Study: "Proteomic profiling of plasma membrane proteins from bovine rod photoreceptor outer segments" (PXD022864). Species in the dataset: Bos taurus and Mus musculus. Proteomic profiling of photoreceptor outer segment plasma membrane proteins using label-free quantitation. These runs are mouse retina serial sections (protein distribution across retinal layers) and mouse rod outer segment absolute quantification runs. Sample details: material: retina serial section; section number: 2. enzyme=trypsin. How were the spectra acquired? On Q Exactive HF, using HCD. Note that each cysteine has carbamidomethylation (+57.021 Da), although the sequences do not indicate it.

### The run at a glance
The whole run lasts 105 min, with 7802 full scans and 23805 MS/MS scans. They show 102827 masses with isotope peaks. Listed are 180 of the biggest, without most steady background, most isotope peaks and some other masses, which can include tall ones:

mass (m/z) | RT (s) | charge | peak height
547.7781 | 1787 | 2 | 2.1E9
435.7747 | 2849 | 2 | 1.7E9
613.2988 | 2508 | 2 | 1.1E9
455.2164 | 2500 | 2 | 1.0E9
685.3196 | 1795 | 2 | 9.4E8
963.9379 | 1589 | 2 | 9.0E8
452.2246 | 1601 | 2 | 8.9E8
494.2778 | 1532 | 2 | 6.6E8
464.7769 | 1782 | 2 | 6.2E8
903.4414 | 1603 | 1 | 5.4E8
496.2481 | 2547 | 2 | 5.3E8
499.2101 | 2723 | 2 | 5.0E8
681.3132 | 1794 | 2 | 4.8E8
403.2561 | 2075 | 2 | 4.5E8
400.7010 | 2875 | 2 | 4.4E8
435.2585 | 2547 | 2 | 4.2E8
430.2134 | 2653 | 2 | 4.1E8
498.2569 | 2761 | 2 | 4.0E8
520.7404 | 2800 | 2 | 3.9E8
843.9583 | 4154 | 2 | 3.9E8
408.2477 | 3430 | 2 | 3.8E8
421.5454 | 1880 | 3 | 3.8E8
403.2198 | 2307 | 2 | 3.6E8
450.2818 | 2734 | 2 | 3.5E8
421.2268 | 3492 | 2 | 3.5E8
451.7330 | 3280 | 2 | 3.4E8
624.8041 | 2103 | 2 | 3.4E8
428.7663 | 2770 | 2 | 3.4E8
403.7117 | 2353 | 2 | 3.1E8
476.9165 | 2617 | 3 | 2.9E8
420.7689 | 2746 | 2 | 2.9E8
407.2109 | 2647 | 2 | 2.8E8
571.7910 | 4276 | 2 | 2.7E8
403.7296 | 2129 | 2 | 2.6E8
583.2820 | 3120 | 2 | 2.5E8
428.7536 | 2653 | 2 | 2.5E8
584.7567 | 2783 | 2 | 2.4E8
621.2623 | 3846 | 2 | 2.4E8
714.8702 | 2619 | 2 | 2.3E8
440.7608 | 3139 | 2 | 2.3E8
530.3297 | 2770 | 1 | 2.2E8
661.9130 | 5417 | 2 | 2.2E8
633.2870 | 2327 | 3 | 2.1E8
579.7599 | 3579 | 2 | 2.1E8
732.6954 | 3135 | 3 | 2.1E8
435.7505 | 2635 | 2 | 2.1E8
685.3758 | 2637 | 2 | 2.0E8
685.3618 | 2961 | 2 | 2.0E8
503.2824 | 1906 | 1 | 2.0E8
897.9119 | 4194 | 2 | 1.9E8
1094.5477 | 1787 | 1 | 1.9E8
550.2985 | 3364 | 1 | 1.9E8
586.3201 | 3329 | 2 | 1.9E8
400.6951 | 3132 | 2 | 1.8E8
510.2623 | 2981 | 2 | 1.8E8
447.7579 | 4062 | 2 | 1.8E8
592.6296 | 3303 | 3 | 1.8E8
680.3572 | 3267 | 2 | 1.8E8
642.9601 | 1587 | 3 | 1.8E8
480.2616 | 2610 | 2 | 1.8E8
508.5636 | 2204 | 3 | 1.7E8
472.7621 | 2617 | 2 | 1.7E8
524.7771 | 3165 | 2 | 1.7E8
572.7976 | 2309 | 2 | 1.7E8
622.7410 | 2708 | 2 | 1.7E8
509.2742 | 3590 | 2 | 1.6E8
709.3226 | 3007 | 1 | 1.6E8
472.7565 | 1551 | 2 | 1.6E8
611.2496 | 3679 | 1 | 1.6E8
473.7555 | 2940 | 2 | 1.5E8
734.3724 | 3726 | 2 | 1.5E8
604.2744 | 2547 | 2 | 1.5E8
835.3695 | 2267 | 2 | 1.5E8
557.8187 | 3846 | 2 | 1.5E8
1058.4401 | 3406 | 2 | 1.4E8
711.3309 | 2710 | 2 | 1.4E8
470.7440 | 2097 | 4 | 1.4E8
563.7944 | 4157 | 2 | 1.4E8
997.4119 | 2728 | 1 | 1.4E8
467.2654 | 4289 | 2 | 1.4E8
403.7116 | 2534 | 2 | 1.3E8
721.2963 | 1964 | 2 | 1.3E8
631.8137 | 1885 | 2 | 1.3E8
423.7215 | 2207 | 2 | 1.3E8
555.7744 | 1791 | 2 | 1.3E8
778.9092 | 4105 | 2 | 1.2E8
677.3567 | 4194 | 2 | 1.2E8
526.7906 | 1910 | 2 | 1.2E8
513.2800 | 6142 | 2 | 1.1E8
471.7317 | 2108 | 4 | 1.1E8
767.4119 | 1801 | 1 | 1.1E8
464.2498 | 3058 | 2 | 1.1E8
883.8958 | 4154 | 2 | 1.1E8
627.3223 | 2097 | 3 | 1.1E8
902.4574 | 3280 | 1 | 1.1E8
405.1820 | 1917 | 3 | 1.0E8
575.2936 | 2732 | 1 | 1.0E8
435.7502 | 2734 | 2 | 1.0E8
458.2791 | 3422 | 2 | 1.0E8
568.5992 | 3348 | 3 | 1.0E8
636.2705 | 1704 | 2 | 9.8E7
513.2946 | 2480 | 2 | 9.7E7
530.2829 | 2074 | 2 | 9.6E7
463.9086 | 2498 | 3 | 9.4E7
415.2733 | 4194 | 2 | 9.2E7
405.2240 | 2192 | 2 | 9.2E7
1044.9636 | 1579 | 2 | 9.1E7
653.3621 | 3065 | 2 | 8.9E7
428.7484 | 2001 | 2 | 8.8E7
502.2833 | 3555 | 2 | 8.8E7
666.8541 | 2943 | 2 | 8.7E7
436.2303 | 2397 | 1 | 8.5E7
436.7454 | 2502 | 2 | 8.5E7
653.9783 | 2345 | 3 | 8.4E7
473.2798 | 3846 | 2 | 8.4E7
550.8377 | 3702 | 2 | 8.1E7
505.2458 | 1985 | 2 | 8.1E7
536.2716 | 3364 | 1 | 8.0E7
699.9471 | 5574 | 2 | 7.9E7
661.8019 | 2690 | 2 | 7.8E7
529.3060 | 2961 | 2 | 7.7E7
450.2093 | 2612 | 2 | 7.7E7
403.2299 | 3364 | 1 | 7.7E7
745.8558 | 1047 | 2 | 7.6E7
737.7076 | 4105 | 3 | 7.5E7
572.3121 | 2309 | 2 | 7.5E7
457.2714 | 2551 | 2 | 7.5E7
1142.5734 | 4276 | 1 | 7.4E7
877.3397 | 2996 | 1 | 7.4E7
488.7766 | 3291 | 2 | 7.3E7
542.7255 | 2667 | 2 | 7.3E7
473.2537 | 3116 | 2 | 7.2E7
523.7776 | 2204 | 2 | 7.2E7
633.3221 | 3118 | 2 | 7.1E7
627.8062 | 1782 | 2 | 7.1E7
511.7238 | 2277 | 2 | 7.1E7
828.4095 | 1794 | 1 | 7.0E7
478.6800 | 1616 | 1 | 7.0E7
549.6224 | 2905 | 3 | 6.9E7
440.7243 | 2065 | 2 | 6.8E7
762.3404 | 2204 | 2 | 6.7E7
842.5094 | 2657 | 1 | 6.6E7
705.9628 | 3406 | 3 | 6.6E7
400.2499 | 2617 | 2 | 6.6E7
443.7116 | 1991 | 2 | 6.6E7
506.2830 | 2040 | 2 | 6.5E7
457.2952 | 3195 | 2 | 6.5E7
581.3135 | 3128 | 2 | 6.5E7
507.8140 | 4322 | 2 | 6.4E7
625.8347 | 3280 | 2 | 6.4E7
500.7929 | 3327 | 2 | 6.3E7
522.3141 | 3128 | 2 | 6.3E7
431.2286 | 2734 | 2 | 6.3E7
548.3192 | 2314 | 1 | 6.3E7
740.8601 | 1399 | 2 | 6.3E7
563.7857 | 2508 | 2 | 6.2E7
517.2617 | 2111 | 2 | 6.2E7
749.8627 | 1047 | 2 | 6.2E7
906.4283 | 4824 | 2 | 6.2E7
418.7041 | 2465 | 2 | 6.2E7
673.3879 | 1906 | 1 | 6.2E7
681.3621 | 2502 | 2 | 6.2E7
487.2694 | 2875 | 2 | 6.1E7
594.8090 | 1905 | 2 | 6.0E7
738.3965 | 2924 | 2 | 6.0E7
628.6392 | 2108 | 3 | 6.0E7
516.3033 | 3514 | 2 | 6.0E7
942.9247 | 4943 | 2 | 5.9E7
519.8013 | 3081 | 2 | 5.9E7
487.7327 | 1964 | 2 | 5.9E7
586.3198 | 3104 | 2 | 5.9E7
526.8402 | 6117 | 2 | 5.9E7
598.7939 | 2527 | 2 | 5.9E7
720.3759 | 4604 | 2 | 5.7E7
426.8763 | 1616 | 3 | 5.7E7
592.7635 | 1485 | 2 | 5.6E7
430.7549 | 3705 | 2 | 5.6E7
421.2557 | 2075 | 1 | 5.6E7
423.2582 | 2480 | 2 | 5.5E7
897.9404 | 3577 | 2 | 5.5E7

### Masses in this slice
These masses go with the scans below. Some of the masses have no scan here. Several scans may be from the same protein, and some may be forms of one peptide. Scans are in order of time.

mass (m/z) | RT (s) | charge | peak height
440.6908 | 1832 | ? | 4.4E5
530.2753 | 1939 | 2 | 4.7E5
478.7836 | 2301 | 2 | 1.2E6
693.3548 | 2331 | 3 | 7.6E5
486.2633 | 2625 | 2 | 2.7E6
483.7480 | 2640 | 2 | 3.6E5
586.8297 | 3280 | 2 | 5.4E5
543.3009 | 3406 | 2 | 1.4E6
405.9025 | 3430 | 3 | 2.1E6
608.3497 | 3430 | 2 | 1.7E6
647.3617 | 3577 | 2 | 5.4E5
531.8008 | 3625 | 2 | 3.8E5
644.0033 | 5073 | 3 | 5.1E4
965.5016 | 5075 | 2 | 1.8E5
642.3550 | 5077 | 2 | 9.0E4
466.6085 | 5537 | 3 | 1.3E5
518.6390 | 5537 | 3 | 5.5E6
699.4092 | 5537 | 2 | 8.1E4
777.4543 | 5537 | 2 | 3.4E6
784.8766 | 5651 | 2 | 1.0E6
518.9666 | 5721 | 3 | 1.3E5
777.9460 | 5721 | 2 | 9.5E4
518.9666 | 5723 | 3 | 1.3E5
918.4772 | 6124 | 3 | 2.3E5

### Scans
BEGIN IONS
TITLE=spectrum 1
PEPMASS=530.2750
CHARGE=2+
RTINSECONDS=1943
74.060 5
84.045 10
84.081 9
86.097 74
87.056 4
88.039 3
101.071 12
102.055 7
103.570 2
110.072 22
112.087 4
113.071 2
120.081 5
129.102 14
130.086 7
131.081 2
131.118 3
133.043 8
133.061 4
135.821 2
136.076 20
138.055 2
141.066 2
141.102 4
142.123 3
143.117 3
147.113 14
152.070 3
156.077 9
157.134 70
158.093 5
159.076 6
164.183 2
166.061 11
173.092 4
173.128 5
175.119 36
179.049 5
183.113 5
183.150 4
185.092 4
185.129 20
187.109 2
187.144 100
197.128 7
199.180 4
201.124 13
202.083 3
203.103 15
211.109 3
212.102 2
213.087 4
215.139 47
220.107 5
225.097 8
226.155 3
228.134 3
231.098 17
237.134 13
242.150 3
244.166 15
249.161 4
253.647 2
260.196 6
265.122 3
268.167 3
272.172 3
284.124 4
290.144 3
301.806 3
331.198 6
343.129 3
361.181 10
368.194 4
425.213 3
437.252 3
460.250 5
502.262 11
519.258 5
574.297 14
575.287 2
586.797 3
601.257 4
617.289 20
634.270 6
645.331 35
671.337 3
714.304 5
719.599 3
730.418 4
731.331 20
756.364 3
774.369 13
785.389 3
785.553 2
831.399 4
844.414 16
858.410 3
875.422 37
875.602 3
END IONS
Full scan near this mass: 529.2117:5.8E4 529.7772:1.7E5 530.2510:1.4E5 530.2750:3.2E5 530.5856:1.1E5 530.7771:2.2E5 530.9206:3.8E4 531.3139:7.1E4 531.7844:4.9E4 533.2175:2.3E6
Potential peptides: {"AITEANVADR": "secure"}
From: Alpha-mannosidase 2x (Man2a2, Q8BRK9)
Peaks accounted for: imm T 74.060, imm E-H2O 84.045, imm L/I 86.097, imm N 87.056, imm D 88.039, imm E 102.055, imm R-NH3 112.087, a2 157.134, y1-NH3 158.093, y1 175.119, b2 185.129, b3-H2O 268.167, y2 290.144, y3 361.181, y4 460.250, y5 574.297, y6 645.331, y7-H2O 756.364, y7 774.369, y8 875.422

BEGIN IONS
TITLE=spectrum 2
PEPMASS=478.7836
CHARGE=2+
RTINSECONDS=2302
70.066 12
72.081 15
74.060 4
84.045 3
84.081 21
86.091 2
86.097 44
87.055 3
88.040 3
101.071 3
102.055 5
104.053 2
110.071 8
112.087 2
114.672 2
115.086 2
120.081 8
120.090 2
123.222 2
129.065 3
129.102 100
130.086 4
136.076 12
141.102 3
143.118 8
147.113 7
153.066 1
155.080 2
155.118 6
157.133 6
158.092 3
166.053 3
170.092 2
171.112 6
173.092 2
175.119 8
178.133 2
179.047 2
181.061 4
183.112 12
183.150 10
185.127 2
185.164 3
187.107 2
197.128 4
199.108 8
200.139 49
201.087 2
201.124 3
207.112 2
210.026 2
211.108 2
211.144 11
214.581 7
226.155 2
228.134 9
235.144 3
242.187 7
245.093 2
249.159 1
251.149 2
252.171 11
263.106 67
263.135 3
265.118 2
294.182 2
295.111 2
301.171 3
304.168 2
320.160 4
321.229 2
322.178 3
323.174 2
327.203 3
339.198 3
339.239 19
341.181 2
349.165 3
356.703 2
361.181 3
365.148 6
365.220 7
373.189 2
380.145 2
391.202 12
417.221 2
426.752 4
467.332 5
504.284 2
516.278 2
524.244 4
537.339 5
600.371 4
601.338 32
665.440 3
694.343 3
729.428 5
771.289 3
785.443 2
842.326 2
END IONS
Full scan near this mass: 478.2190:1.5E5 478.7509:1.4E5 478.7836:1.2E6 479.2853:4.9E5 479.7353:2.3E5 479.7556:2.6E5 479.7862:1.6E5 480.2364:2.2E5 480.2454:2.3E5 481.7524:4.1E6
Potential peptides: {"NLKPIKPM(+15.99)": "probable"}
From: Phosphoglycerate mutase 1 (Pgam1, Q9DBJ1)
Peaks accounted for: imm P 70.066, imm K-NH3 84.081, imm L/I 86.097, a1 87.055, y1-CH4SO 102.055, imm M 104.053, y1 166.053, y2-CH4SO 199.108, a2 200.139, b2-NH3 211.108, b2 228.134, y2-H2O 245.093, y2 263.106, y5²⁺ 301.171, y3-CH4SO 327.203, b3-NH3 339.198, int LKP 339.239, y6-NH3²⁺ 356.703, y6²⁺ 365.220, y3-H2O 373.189, y3 391.202, int KPIK 467.332, y4 504.284, y5-CH4SO 537.339, y5 601.338, y6 729.428

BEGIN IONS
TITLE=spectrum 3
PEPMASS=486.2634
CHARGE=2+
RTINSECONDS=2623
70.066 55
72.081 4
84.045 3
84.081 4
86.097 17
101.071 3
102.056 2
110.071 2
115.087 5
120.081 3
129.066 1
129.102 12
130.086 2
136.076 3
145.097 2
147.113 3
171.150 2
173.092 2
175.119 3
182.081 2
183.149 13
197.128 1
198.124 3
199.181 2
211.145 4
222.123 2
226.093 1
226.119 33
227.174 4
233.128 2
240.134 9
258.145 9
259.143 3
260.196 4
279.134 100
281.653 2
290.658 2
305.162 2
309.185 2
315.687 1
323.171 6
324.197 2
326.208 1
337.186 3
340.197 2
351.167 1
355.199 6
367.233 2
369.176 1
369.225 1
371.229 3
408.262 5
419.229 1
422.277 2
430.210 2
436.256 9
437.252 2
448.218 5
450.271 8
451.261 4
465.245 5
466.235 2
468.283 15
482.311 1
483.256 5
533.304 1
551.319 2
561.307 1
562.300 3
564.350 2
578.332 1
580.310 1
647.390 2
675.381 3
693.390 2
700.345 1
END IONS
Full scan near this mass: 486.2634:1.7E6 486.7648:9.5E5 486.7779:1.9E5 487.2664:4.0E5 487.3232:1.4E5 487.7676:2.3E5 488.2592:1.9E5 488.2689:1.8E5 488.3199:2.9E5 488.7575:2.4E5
Potential peptides: {"EKPQPIPY": "secure"}
From: Glucose-6-phosphate 1-dehydrogenase X (G6pdx, Q00612)
Peaks accounted for: imm P 70.066, imm E-H2O 84.045, imm K-NH3 84.081, imm L/I 86.097, imm Q 101.071, a1 102.056, imm Y 136.076, y1 182.081, int PI-CO 183.149, int PQ-CO 198.124, int PI 211.145, int PQ 226.119, b4-H2O²⁺ 233.128, b2-H2O 240.134, b2 258.145, y2 279.134, b5-H2O²⁺ 281.653, b5²⁺ 290.658, int PQP 323.171, b3-H2O 337.186, b3 355.199, int PQPI 436.256, b4-H2O 465.245, b4-NH3 466.235, b4 483.256, b5-H2O 562.300, b5 580.310, b6-H2O 675.381, b6 693.390

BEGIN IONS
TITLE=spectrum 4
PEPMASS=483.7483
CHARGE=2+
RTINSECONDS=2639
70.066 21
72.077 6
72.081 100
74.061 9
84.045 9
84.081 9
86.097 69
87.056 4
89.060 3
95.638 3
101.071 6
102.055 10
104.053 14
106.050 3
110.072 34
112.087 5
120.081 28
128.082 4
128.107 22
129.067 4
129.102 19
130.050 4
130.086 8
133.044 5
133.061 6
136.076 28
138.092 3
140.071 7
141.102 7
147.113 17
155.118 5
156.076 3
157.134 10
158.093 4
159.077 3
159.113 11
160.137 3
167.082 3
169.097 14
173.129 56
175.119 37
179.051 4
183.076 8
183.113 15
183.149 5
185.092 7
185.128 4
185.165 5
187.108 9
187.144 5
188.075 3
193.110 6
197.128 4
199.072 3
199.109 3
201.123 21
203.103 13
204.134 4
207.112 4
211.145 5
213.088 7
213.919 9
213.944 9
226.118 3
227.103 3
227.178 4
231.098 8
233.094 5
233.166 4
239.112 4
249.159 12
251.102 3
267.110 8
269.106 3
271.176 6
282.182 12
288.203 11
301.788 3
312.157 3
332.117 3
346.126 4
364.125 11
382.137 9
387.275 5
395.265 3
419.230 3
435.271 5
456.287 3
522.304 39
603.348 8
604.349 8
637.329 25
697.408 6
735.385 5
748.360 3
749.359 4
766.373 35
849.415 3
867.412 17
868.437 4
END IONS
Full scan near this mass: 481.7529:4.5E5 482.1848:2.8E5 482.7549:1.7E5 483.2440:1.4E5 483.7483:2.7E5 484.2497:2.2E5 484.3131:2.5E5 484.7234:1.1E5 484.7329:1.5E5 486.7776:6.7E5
Potential peptides: {"VTEDSFIR": "secure"}
From: 2',5'-phosphodiesterase 12 (Pde12, Q3TIU4)
Peaks accounted for: imm V 72.081, imm T 74.061, imm E-H2O 84.045, imm L/I 86.097, imm E 102.055, imm R-NH3 112.087, imm F 120.081, y1-NH3 158.093, a2 173.129, y1 175.119, b2-H2O 183.113, b2 201.123, int TE-CO 203.103, int TE-H2O 213.088, int TE 231.098, y2-NH3 271.176, y2 288.203, b3-H2O 312.157, int TED 346.126, y3 435.271, y4 522.304, y5 637.329, y6-H2O 748.360, y6 766.373, y7-H2O 849.415

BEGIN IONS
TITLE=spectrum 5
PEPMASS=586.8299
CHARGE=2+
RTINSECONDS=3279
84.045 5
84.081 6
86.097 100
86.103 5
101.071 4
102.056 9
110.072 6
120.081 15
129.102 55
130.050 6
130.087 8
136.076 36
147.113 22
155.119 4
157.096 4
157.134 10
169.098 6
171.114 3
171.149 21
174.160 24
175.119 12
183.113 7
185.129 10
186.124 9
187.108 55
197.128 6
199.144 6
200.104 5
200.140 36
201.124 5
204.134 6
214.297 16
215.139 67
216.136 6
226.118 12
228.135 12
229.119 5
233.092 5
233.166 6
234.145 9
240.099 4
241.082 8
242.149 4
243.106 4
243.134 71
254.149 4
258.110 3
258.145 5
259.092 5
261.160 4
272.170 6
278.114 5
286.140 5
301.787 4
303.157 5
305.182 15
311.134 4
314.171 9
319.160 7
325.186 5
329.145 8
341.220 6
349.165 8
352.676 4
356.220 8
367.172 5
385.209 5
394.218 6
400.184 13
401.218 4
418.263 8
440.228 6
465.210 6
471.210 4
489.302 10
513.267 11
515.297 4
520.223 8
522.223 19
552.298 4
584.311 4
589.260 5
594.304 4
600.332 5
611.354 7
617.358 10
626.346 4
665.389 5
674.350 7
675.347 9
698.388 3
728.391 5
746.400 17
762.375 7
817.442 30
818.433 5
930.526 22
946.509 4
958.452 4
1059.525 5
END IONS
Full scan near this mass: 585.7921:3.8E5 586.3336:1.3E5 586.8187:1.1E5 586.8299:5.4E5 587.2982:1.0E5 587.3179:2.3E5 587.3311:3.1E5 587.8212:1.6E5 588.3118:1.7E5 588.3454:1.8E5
Potential peptides: {"LELAEQALASK": "secure"}
From: Optineurin (Optn, Q8K3K8)
Peaks accounted for: imm E-H2O 84.045, imm K-NH3 84.081, imm L/I 86.097, imm Q 101.071, imm E 102.056, y1-H2O 129.102, y1-NH3 130.087, y1 147.113, a2 215.139, y2-H2O 216.136, y2 234.145, b2 243.134, y3 305.182, int AEQ-H2O 311.134, int ELA 314.171, int AEQ 329.145, b3 356.220, int AEQA 400.184, y4 418.263, y5 489.302, y6-NH3 600.332, y6 617.358, y7-H2O 728.391, y7 746.400, y8 817.442, y9 930.526

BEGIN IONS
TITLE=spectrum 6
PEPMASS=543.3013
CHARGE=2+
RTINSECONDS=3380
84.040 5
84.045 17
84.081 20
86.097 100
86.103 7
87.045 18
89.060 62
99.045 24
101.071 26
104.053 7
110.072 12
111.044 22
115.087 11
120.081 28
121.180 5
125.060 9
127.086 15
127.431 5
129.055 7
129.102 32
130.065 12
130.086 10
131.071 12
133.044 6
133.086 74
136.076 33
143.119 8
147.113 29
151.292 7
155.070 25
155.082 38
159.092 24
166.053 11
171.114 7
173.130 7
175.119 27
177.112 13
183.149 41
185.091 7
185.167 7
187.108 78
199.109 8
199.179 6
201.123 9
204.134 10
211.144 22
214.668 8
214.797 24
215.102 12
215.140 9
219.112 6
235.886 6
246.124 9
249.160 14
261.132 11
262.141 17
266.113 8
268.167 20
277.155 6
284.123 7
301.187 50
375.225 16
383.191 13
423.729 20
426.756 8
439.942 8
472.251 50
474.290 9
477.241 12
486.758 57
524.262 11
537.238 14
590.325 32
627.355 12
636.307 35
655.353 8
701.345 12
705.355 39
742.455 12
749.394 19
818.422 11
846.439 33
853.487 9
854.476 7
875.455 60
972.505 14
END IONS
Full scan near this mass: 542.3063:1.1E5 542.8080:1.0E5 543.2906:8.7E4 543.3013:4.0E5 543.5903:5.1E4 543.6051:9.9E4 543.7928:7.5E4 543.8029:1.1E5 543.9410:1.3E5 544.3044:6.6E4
Potential peptides: {"IPGIDLNSTR": "secure"}
From: Hect domain and RLD 3 (Herc3, A6H6S0)
Peaks accounted for: imm L/I 86.097, y1 175.119, a2 183.149, b2 211.144, b3 268.167, int PGID 383.191, y4 477.241, y9²⁺ 486.758, y5 590.325, y6 705.355, y8 875.455, y9 972.505

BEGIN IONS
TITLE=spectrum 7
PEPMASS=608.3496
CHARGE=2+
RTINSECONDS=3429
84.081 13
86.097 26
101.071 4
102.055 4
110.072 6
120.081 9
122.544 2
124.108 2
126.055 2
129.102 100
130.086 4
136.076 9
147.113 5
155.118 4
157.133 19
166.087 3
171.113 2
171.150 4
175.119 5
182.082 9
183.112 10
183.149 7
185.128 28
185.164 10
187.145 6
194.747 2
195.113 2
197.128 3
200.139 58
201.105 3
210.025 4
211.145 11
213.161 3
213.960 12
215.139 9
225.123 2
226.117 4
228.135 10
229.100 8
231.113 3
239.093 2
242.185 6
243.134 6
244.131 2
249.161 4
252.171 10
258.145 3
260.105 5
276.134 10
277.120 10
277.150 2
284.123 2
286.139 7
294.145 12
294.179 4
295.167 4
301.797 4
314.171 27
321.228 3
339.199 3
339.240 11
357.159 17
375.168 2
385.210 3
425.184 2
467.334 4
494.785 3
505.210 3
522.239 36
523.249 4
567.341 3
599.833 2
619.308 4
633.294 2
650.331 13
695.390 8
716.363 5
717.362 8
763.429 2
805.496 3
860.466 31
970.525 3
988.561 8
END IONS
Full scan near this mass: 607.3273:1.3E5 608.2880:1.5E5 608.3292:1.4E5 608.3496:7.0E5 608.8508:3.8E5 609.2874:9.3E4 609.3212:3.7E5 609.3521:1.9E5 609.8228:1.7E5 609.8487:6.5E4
Relative to scan 2, this peptide measures about 259.13 Da heavier. Shared peaks include scan 2's b2. Moved by the same mass: scan 2's y1 to 425.184 (y3 here), y2 to 522.239 (y4 here), y3 to 650.331 (y5 here), y4 to 763.429 (y6 here), y5 to 860.466 (y7 here).
Potential peptides: {"NLKPIKPMQF": "secure"}
From: Phosphoglycerate mutase 1 (Pgam1, Q9DBJ1)
Peaks accounted for: imm K-NH3 84.081, imm L/I 86.097, imm Q 101.071, imm F 120.081, y1 166.087, a2 200.139, b2 228.135, y2-H2O 276.134, y2-NH3 277.120, y2 294.145, b3-NH3 339.199, int LKP 339.240, int PMQ 357.159, y3 425.184, int KPIK 467.334, y8²⁺ 494.785, y4-NH3 505.210, y4 522.239, precursor-NH3²⁺ 599.833, y5-NH3 633.294, y5 650.331, int PIKPMQ 695.390, y6 763.429, y7 860.466, y8 988.561

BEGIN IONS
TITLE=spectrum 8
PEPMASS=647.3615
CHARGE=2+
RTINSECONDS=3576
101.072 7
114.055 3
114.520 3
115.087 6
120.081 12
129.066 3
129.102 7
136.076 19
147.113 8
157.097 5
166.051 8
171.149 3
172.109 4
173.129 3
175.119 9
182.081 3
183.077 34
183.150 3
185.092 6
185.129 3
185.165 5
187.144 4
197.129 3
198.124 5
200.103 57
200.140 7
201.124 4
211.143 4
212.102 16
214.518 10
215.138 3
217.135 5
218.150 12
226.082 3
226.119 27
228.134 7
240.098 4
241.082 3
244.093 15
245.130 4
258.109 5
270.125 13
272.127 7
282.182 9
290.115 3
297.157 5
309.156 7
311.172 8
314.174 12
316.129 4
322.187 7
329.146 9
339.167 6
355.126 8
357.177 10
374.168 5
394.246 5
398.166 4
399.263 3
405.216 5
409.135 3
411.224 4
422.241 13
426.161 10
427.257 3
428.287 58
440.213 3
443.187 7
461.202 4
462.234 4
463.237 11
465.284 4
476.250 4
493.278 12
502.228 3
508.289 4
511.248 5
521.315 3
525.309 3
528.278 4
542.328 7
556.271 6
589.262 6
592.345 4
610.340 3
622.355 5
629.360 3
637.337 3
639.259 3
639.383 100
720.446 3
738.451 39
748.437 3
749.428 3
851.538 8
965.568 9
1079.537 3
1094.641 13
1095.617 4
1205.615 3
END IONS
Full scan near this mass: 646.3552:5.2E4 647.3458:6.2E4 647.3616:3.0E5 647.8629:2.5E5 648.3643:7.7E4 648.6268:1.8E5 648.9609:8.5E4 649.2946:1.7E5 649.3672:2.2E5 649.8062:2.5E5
Potential peptides: {"AQENIVPNPLAK": "secure"}
From: Protein OSCP1 (Oscp1, Q8BHW2)
Peaks accounted for: imm Q 101.072, y1-H2O 129.102, y1 147.113, a2 172.109, b2-NH3 183.077, int PL-CO 183.150, int LA 185.129, int VP 197.129, b2 200.103, y2-H2O 200.140, y2-NH3 201.124, int PL 211.143, int PN 212.102, y2 218.150, int EN-H2O 226.082, int NI 228.134, int QE-H2O 240.098, int EN 244.093, int QE 258.109, int PLA 282.182, int PNP 309.156, int VPN 311.172, b3 329.146, int ENI-H2O 339.167, int ENI 357.177, int PNPL 422.241, b4-NH3 426.161, y4 428.287, b4 443.187, int PNPLA 493.278, y5-NH3 525.309, a5 528.278, y5 542.328, b5 556.271, y6-NH3 622.355, b6-H2O 637.337, y6 639.383, y7 738.451, y8 851.538

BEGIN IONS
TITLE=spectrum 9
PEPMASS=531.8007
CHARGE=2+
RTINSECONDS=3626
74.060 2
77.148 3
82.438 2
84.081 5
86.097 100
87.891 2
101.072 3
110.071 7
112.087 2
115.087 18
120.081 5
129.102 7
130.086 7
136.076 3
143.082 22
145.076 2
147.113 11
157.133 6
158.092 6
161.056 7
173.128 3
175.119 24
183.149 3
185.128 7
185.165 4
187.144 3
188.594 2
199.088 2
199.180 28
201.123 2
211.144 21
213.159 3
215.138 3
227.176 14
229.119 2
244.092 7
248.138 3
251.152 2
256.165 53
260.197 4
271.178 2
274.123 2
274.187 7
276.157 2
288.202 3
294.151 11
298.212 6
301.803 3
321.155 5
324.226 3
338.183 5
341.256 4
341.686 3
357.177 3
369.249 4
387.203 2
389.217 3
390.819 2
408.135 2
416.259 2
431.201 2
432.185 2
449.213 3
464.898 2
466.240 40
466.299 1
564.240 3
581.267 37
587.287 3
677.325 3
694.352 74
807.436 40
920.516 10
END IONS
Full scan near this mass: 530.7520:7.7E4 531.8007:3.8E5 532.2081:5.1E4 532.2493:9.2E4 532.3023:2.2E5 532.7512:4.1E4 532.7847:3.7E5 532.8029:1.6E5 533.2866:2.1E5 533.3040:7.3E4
Potential peptides: {"AALLLDQYR": "secure"}
From: Alpha-mannosidase 2x (Man2a2, Q8BRK9)
Peaks accounted for: imm L/I 86.097, imm Q 101.072, imm R-NH3 112.087, a2 115.087, imm Y 136.076, b2 143.082, int AL-CO 157.133, y1-NH3 158.092, y1 175.119, int AL 185.128, int LL-CO 199.180, int LD-CO 201.123, int LL 227.176, int LD 229.119, int DQ 244.092, b3 256.165, int ALL 298.212, y2-NH3 321.155, y2 338.183, a4 341.256, int LDQ 357.177, b4 369.249, y3-NH3 449.213, y3 466.240, y4-NH3 564.240, y4 581.267, y5-NH3 677.325, y5 694.352, y6 807.436, y7 920.516

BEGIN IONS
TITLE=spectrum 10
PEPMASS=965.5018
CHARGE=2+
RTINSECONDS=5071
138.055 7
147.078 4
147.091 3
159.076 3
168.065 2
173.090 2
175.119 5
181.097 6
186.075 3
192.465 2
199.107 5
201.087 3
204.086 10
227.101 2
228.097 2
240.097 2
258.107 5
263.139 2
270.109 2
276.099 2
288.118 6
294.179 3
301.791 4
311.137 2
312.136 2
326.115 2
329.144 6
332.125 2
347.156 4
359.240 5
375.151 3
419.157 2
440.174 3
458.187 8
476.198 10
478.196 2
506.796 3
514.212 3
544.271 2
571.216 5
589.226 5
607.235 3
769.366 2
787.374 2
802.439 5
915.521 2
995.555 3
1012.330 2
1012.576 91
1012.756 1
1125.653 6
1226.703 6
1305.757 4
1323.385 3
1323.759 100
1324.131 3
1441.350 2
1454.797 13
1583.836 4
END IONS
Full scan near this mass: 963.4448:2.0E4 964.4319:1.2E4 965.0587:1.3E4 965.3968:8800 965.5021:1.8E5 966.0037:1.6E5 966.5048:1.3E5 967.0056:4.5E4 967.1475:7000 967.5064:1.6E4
Potential peptides: {"TSSAEMPTIPLGSAVEAIR": "secure"}
From: MICOS complex subunit Mic60 (Immt, Q8CAQ8)
Peaks accounted for: int SA 159.076, int AE-CO 173.090, y1 175.119, int PT-H2O 181.097, int PT 199.107, int AE 201.087, b3-H2O 258.107, int SAE-H2O 270.109, int SAE 288.118, b4-H2O 329.144, int AEM 332.125, b4 347.156, y3 359.240, int SSAE 375.151, int SAEM 419.157, b5-H2O 458.187, b5 476.198, y10²⁺ 506.796, b6-H2O 589.226, b6 607.235, y8 802.439, y9 915.521, y10-NH3 995.555, y10 1012.576, y11 1125.653, y12 1226.703, y13-H2O 1305.757, y13 1323.759, y14 1454.797, y15 1583.836

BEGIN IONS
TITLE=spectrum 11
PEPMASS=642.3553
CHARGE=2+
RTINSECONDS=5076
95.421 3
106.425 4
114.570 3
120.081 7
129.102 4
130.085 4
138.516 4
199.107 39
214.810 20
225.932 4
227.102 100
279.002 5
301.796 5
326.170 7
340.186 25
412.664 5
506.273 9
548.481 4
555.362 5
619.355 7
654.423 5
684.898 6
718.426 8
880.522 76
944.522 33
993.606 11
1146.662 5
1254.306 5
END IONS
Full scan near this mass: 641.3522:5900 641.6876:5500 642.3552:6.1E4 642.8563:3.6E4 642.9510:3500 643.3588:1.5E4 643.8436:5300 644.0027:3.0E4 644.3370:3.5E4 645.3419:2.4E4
Potential peptides: {"PELPEVLAM(+15.99)LR": "secure"}
From: Splicing regulator ARVCF (Arvcf, P98203)
Peaks accounted for: a2 199.107, b2 227.102, int PEV 326.170, b3 340.186, y4 506.273, y5-CH4SO 555.362, y5 619.355, y6-CH4SO 654.423, y6 718.426, y8-CH4SO 880.522, y8 944.522, y9-CH4SO 993.606

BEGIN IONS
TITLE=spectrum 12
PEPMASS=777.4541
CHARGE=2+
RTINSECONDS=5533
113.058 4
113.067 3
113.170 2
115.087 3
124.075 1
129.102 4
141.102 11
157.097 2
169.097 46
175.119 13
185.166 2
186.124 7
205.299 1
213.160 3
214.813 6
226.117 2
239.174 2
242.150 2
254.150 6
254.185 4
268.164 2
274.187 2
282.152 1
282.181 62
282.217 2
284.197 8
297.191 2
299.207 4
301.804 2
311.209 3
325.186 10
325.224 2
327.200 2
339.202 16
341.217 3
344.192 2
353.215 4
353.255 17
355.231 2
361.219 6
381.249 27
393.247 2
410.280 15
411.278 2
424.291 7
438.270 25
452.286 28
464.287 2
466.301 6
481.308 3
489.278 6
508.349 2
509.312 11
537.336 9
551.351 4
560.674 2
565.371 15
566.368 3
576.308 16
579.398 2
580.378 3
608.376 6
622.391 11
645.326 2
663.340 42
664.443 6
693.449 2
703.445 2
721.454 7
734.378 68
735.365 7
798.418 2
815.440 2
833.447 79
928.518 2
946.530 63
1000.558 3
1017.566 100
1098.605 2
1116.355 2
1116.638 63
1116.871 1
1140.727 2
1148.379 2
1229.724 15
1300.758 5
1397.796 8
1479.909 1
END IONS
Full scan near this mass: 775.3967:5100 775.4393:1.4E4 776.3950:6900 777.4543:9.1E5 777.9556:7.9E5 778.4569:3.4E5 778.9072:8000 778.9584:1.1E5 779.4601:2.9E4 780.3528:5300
Potential peptides: {"GVPALVALVASSQSVR": "secure"}
From: Splicing regulator ARVCF (Arvcf, P98203)
Peaks accounted for: a2 129.102, int PA-CO 141.102, b2 157.097, int PA 169.097, y1 175.119, int LV-CO 185.166, int LV 213.160, b3 254.150, int VPA 268.164, y2 274.187, int PAL 282.181, int ALV 284.197, a4 297.191, b4 325.186, y3-NH3 344.192, int ALVA 355.231, y3 361.219, int VPAL 381.249, b5 438.270, int PALVA 452.286, y4 489.278, b6 537.336, int PALVAL 565.371, y5 576.308, a7 580.378, b7 608.376, y6-H2O 645.326, y6 663.340, b8-H2O 703.445, b8 721.454, y7 734.378, y8-H2O 815.440, y8 833.447, y9-H2O 928.518, y9 946.530, y10 1017.566, y11 1116.638, y12 1229.724, y13 1300.758

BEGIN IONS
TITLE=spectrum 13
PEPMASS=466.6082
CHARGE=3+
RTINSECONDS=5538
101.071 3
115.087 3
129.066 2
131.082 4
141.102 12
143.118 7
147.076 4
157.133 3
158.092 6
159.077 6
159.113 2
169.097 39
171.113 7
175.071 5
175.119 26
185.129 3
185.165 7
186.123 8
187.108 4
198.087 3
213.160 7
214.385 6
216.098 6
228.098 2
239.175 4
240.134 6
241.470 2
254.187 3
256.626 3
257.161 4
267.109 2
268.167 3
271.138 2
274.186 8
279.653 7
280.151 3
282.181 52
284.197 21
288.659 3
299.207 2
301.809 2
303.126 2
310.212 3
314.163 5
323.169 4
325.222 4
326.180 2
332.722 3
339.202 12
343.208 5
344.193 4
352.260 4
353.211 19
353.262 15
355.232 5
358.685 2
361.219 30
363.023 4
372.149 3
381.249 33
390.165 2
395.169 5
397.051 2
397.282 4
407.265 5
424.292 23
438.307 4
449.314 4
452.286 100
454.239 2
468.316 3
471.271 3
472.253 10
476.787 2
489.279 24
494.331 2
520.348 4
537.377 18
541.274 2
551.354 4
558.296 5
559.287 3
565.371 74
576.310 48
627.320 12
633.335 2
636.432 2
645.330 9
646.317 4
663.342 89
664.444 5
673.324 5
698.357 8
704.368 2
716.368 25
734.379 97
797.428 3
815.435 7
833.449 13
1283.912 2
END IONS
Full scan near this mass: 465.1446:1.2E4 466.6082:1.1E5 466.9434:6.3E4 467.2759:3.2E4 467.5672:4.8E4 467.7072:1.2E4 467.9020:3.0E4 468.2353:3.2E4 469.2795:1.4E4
Against scan 12, the neutral mass is about 156.09 Da lighter. The two peak together, so the shorter may have broken off the longer in the ion source. Recurring here: that scan's y1, y2, y3, y4, y5, y6, y7 and y8. Moved by the same mass: scan 12's b4 to 169.097 (b2 here), b5 to 282.181 (b3 here), b6 to 381.249 (b4 here), b7 to 452.286 (b5 here), b8 to 565.371 (b6 here).
Potential peptides: {"PALVALVASSQSVR": "secure"}
From: Splicing regulator ARVCF (Arvcf, P98203)
Peaks accounted for: imm Q 101.071, int AS-CO 131.082, a2 141.102, int VA-CO 143.118, int SS-CO 147.076, int AL-CO 157.133, y1-NH3 158.092, int AS 159.077, int SV-CO 159.113, b2 169.097, int VA 171.113, int SS 175.071, y1 175.119, int AL 185.129, int LV-CO 185.165, int SV 187.108, int SQ-H2O 198.087, int LV 213.160, int SQ 216.098, a3 254.187, y2-NH3 257.161, y2 274.186, y5-H2O²⁺ 279.653, b3 282.181, int ALV 284.197, y5²⁺ 288.659, y6-H2O²⁺ 323.169, y3-H2O 343.208, y3-NH3 344.193, int ALVA 355.232, y7-H2O²⁺ 358.685, y3 361.219, b4 381.249, int LVAL 397.282, a5 424.292, b5 452.286, y4-H2O 471.271, y4-NH3 472.253, y4 489.279, a6 537.377, y5-H2O 558.296, y5-NH3 559.287, b6 565.371, y5 576.310, y6-H2O 645.330, y6-NH3 646.317, y6 663.342, b7 664.444, y7-H2O 716.368, y7 734.379, y8-H2O 815.435, y8 833.449

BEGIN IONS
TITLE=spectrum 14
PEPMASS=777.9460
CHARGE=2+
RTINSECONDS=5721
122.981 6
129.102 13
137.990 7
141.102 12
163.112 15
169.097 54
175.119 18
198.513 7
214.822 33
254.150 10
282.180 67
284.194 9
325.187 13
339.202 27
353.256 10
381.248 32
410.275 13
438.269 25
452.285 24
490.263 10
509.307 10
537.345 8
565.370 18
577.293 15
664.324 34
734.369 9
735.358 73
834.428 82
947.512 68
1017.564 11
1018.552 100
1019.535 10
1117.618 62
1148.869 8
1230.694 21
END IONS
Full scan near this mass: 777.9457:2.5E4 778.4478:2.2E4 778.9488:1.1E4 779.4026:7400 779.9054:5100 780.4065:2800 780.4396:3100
Relative to scan 12, this peptide measures about 0.98 Da heavier. Shared peaks include scan 12's b3, b4, b5, b6 and y1. Moved by the same mass: that scan's y4 to 490.263, y5 to 577.293, y6 to 664.324, y7 to 735.358, y8 to 834.428.
Potential peptides: {"GVPALVALVASSQ(+0.98)SVR": "probable"}
From: Splicing regulator ARVCF (Arvcf, P98203)
Peaks accounted for: a2 129.102, int PA-CO 141.102, int PA 169.097, y1 175.119, b3 254.150, int PAL 282.180, int ALV 284.194, b4 325.187, int VPAL 381.248, a5 410.275, b5 438.269, int PALVA 452.285, y4 490.263, b6 537.345, int PALVAL 565.370, y5 577.293, y6 664.324, y7 735.358, y8 834.428, y9 947.512, y10 1018.552, y11 1117.618, y12 1230.694

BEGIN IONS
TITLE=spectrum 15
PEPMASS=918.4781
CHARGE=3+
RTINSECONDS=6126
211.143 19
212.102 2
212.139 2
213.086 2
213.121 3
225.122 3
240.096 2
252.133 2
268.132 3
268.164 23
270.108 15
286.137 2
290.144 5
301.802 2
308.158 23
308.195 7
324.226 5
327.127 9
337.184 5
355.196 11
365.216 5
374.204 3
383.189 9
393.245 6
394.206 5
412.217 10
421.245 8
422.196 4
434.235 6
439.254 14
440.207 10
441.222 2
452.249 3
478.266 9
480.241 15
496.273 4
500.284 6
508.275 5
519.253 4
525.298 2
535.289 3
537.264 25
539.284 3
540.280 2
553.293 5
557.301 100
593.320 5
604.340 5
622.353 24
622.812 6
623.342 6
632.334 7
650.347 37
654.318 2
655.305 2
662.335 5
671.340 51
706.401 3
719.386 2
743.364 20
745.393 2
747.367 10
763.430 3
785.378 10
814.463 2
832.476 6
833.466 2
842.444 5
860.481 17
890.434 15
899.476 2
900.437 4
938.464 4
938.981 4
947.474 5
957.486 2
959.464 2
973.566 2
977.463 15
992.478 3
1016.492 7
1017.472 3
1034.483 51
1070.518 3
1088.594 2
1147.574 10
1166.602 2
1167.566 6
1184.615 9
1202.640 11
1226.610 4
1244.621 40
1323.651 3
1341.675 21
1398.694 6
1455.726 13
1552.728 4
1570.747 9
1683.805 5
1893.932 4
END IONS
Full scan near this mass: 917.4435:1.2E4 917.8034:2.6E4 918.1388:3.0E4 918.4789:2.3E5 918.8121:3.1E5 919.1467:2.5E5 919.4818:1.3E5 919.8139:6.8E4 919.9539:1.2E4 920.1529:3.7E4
Potential peptides: {"(-17.03)-QVPLGPDGLPLLDGGPPLGSFADGPLDR": "secure"}
From: Splicing regulator ARVCF (Arvcf, P98203)
Peaks accounted for: int PL 211.143, int GGP 212.102, int PD 213.086, int GPP 252.133, int PLG 268.164, int GPD 270.108, int DGL 286.137, y2 290.144, b3 308.158, int PPL 308.195, int LPL 324.226, int GPDG 327.127, int PLGS 355.196, int PLGP 365.216, int LGPD 383.189, a4 393.245, b4 421.245, int PLLD 439.254, int PPLGS 452.249, b5 478.266, int PLGPD 480.241, int PLLDG 496.273, y4 500.284, int PLGPDG 537.264, y5-H2O 539.284, y5-NH3 540.280, int PLLDGG 553.293, y5 557.301, y12²⁺ 622.812, y6-H2O 654.318, y6-NH3 655.305, y13-H2O²⁺ 662.335, y13²⁺ 671.340, y7 743.364, b8 747.367, b9-H2O 842.444, y8 890.434, y19-H2O²⁺ 938.464, y19-NH3²⁺ 938.981, y19²⁺ 947.474, b10 957.486, y9-H2O 959.464, y9 977.463, y10-NH3 1017.472, y10 1034.483, y11 1147.574, y12-H2O 1226.610, y12 1244.621, y13-H2O 1323.651, y13 1341.675, y14 1398.694, y15 1455.726, y16-H2O 1552.728, y16 1570.747, y17 1683.805, y19 1893.932

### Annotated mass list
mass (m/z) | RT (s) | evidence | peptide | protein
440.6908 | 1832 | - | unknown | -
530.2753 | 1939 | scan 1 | AITEANVADR | Man2a2
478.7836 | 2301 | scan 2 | NLKPIKPM(+15.99) | Pgam1
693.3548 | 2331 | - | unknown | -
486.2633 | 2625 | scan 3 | EKPQPIPY | G6pdx
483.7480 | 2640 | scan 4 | VTEDSFIR | Pde12
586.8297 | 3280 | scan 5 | LELAEQALASK | Optn
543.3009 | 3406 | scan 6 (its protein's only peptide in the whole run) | IPGIDLNSTR | Herc3 (rests on one peptide)
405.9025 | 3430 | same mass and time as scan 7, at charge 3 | NLKPIKPMQF | Pgam1
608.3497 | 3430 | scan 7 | NLKPIKPMQF | Pgam1
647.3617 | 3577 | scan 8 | AQENIVPNPLAK | Oscp1
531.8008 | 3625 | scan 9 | AALLLDQYR | Man2a2
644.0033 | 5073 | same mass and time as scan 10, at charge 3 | TSSAEMPTIPLGSAVEAIR | Immt
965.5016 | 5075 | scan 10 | TSSAEMPTIPLGSAVEAIR | Immt
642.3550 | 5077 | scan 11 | PELPEVLAM(+15.99)LR | Arvcf
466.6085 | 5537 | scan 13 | PALVALVASSQSVR | Arvcf
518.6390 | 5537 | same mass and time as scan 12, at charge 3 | GVPALVALVASSQSVR | Arvcf
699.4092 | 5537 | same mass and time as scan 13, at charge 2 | PALVALVASSQSVR | Arvcf
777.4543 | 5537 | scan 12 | GVPALVALVASSQSVR | Arvcf
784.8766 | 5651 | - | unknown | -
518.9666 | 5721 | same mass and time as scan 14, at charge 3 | GVPALVALVASSQ(+0.98)SVR | Arvcf
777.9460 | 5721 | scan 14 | GVPALVALVASSQ(+0.98)SVR | Arvcf
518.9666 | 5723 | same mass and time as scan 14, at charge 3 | GVPALVALVASSQ(+0.98)SVR | Arvcf
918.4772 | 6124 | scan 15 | (-17.03)-QVPLGPDGLPLLDGGPPLGSFADGPLDR | Arvcf

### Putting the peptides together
- Scans 1 and 9: 2 peptides of Alpha-mannosidase 2x (Man2a2, Q8BRK9). These scans cover residues 390-408 of its 1152 residues.
- Scans 2 and 7: 2 peptides of Phosphoglycerate mutase 1 (Pgam1, Q9DBJ1). These scans cover residues 223-232 of its 254 residues.
- Scans 11, 12, 13, 14 and 15: 4 peptides of Splicing regulator ARVCF (Arvcf, P98203). These scans cover residues 139-166, 360-370 and 803-818 of its 962 residues.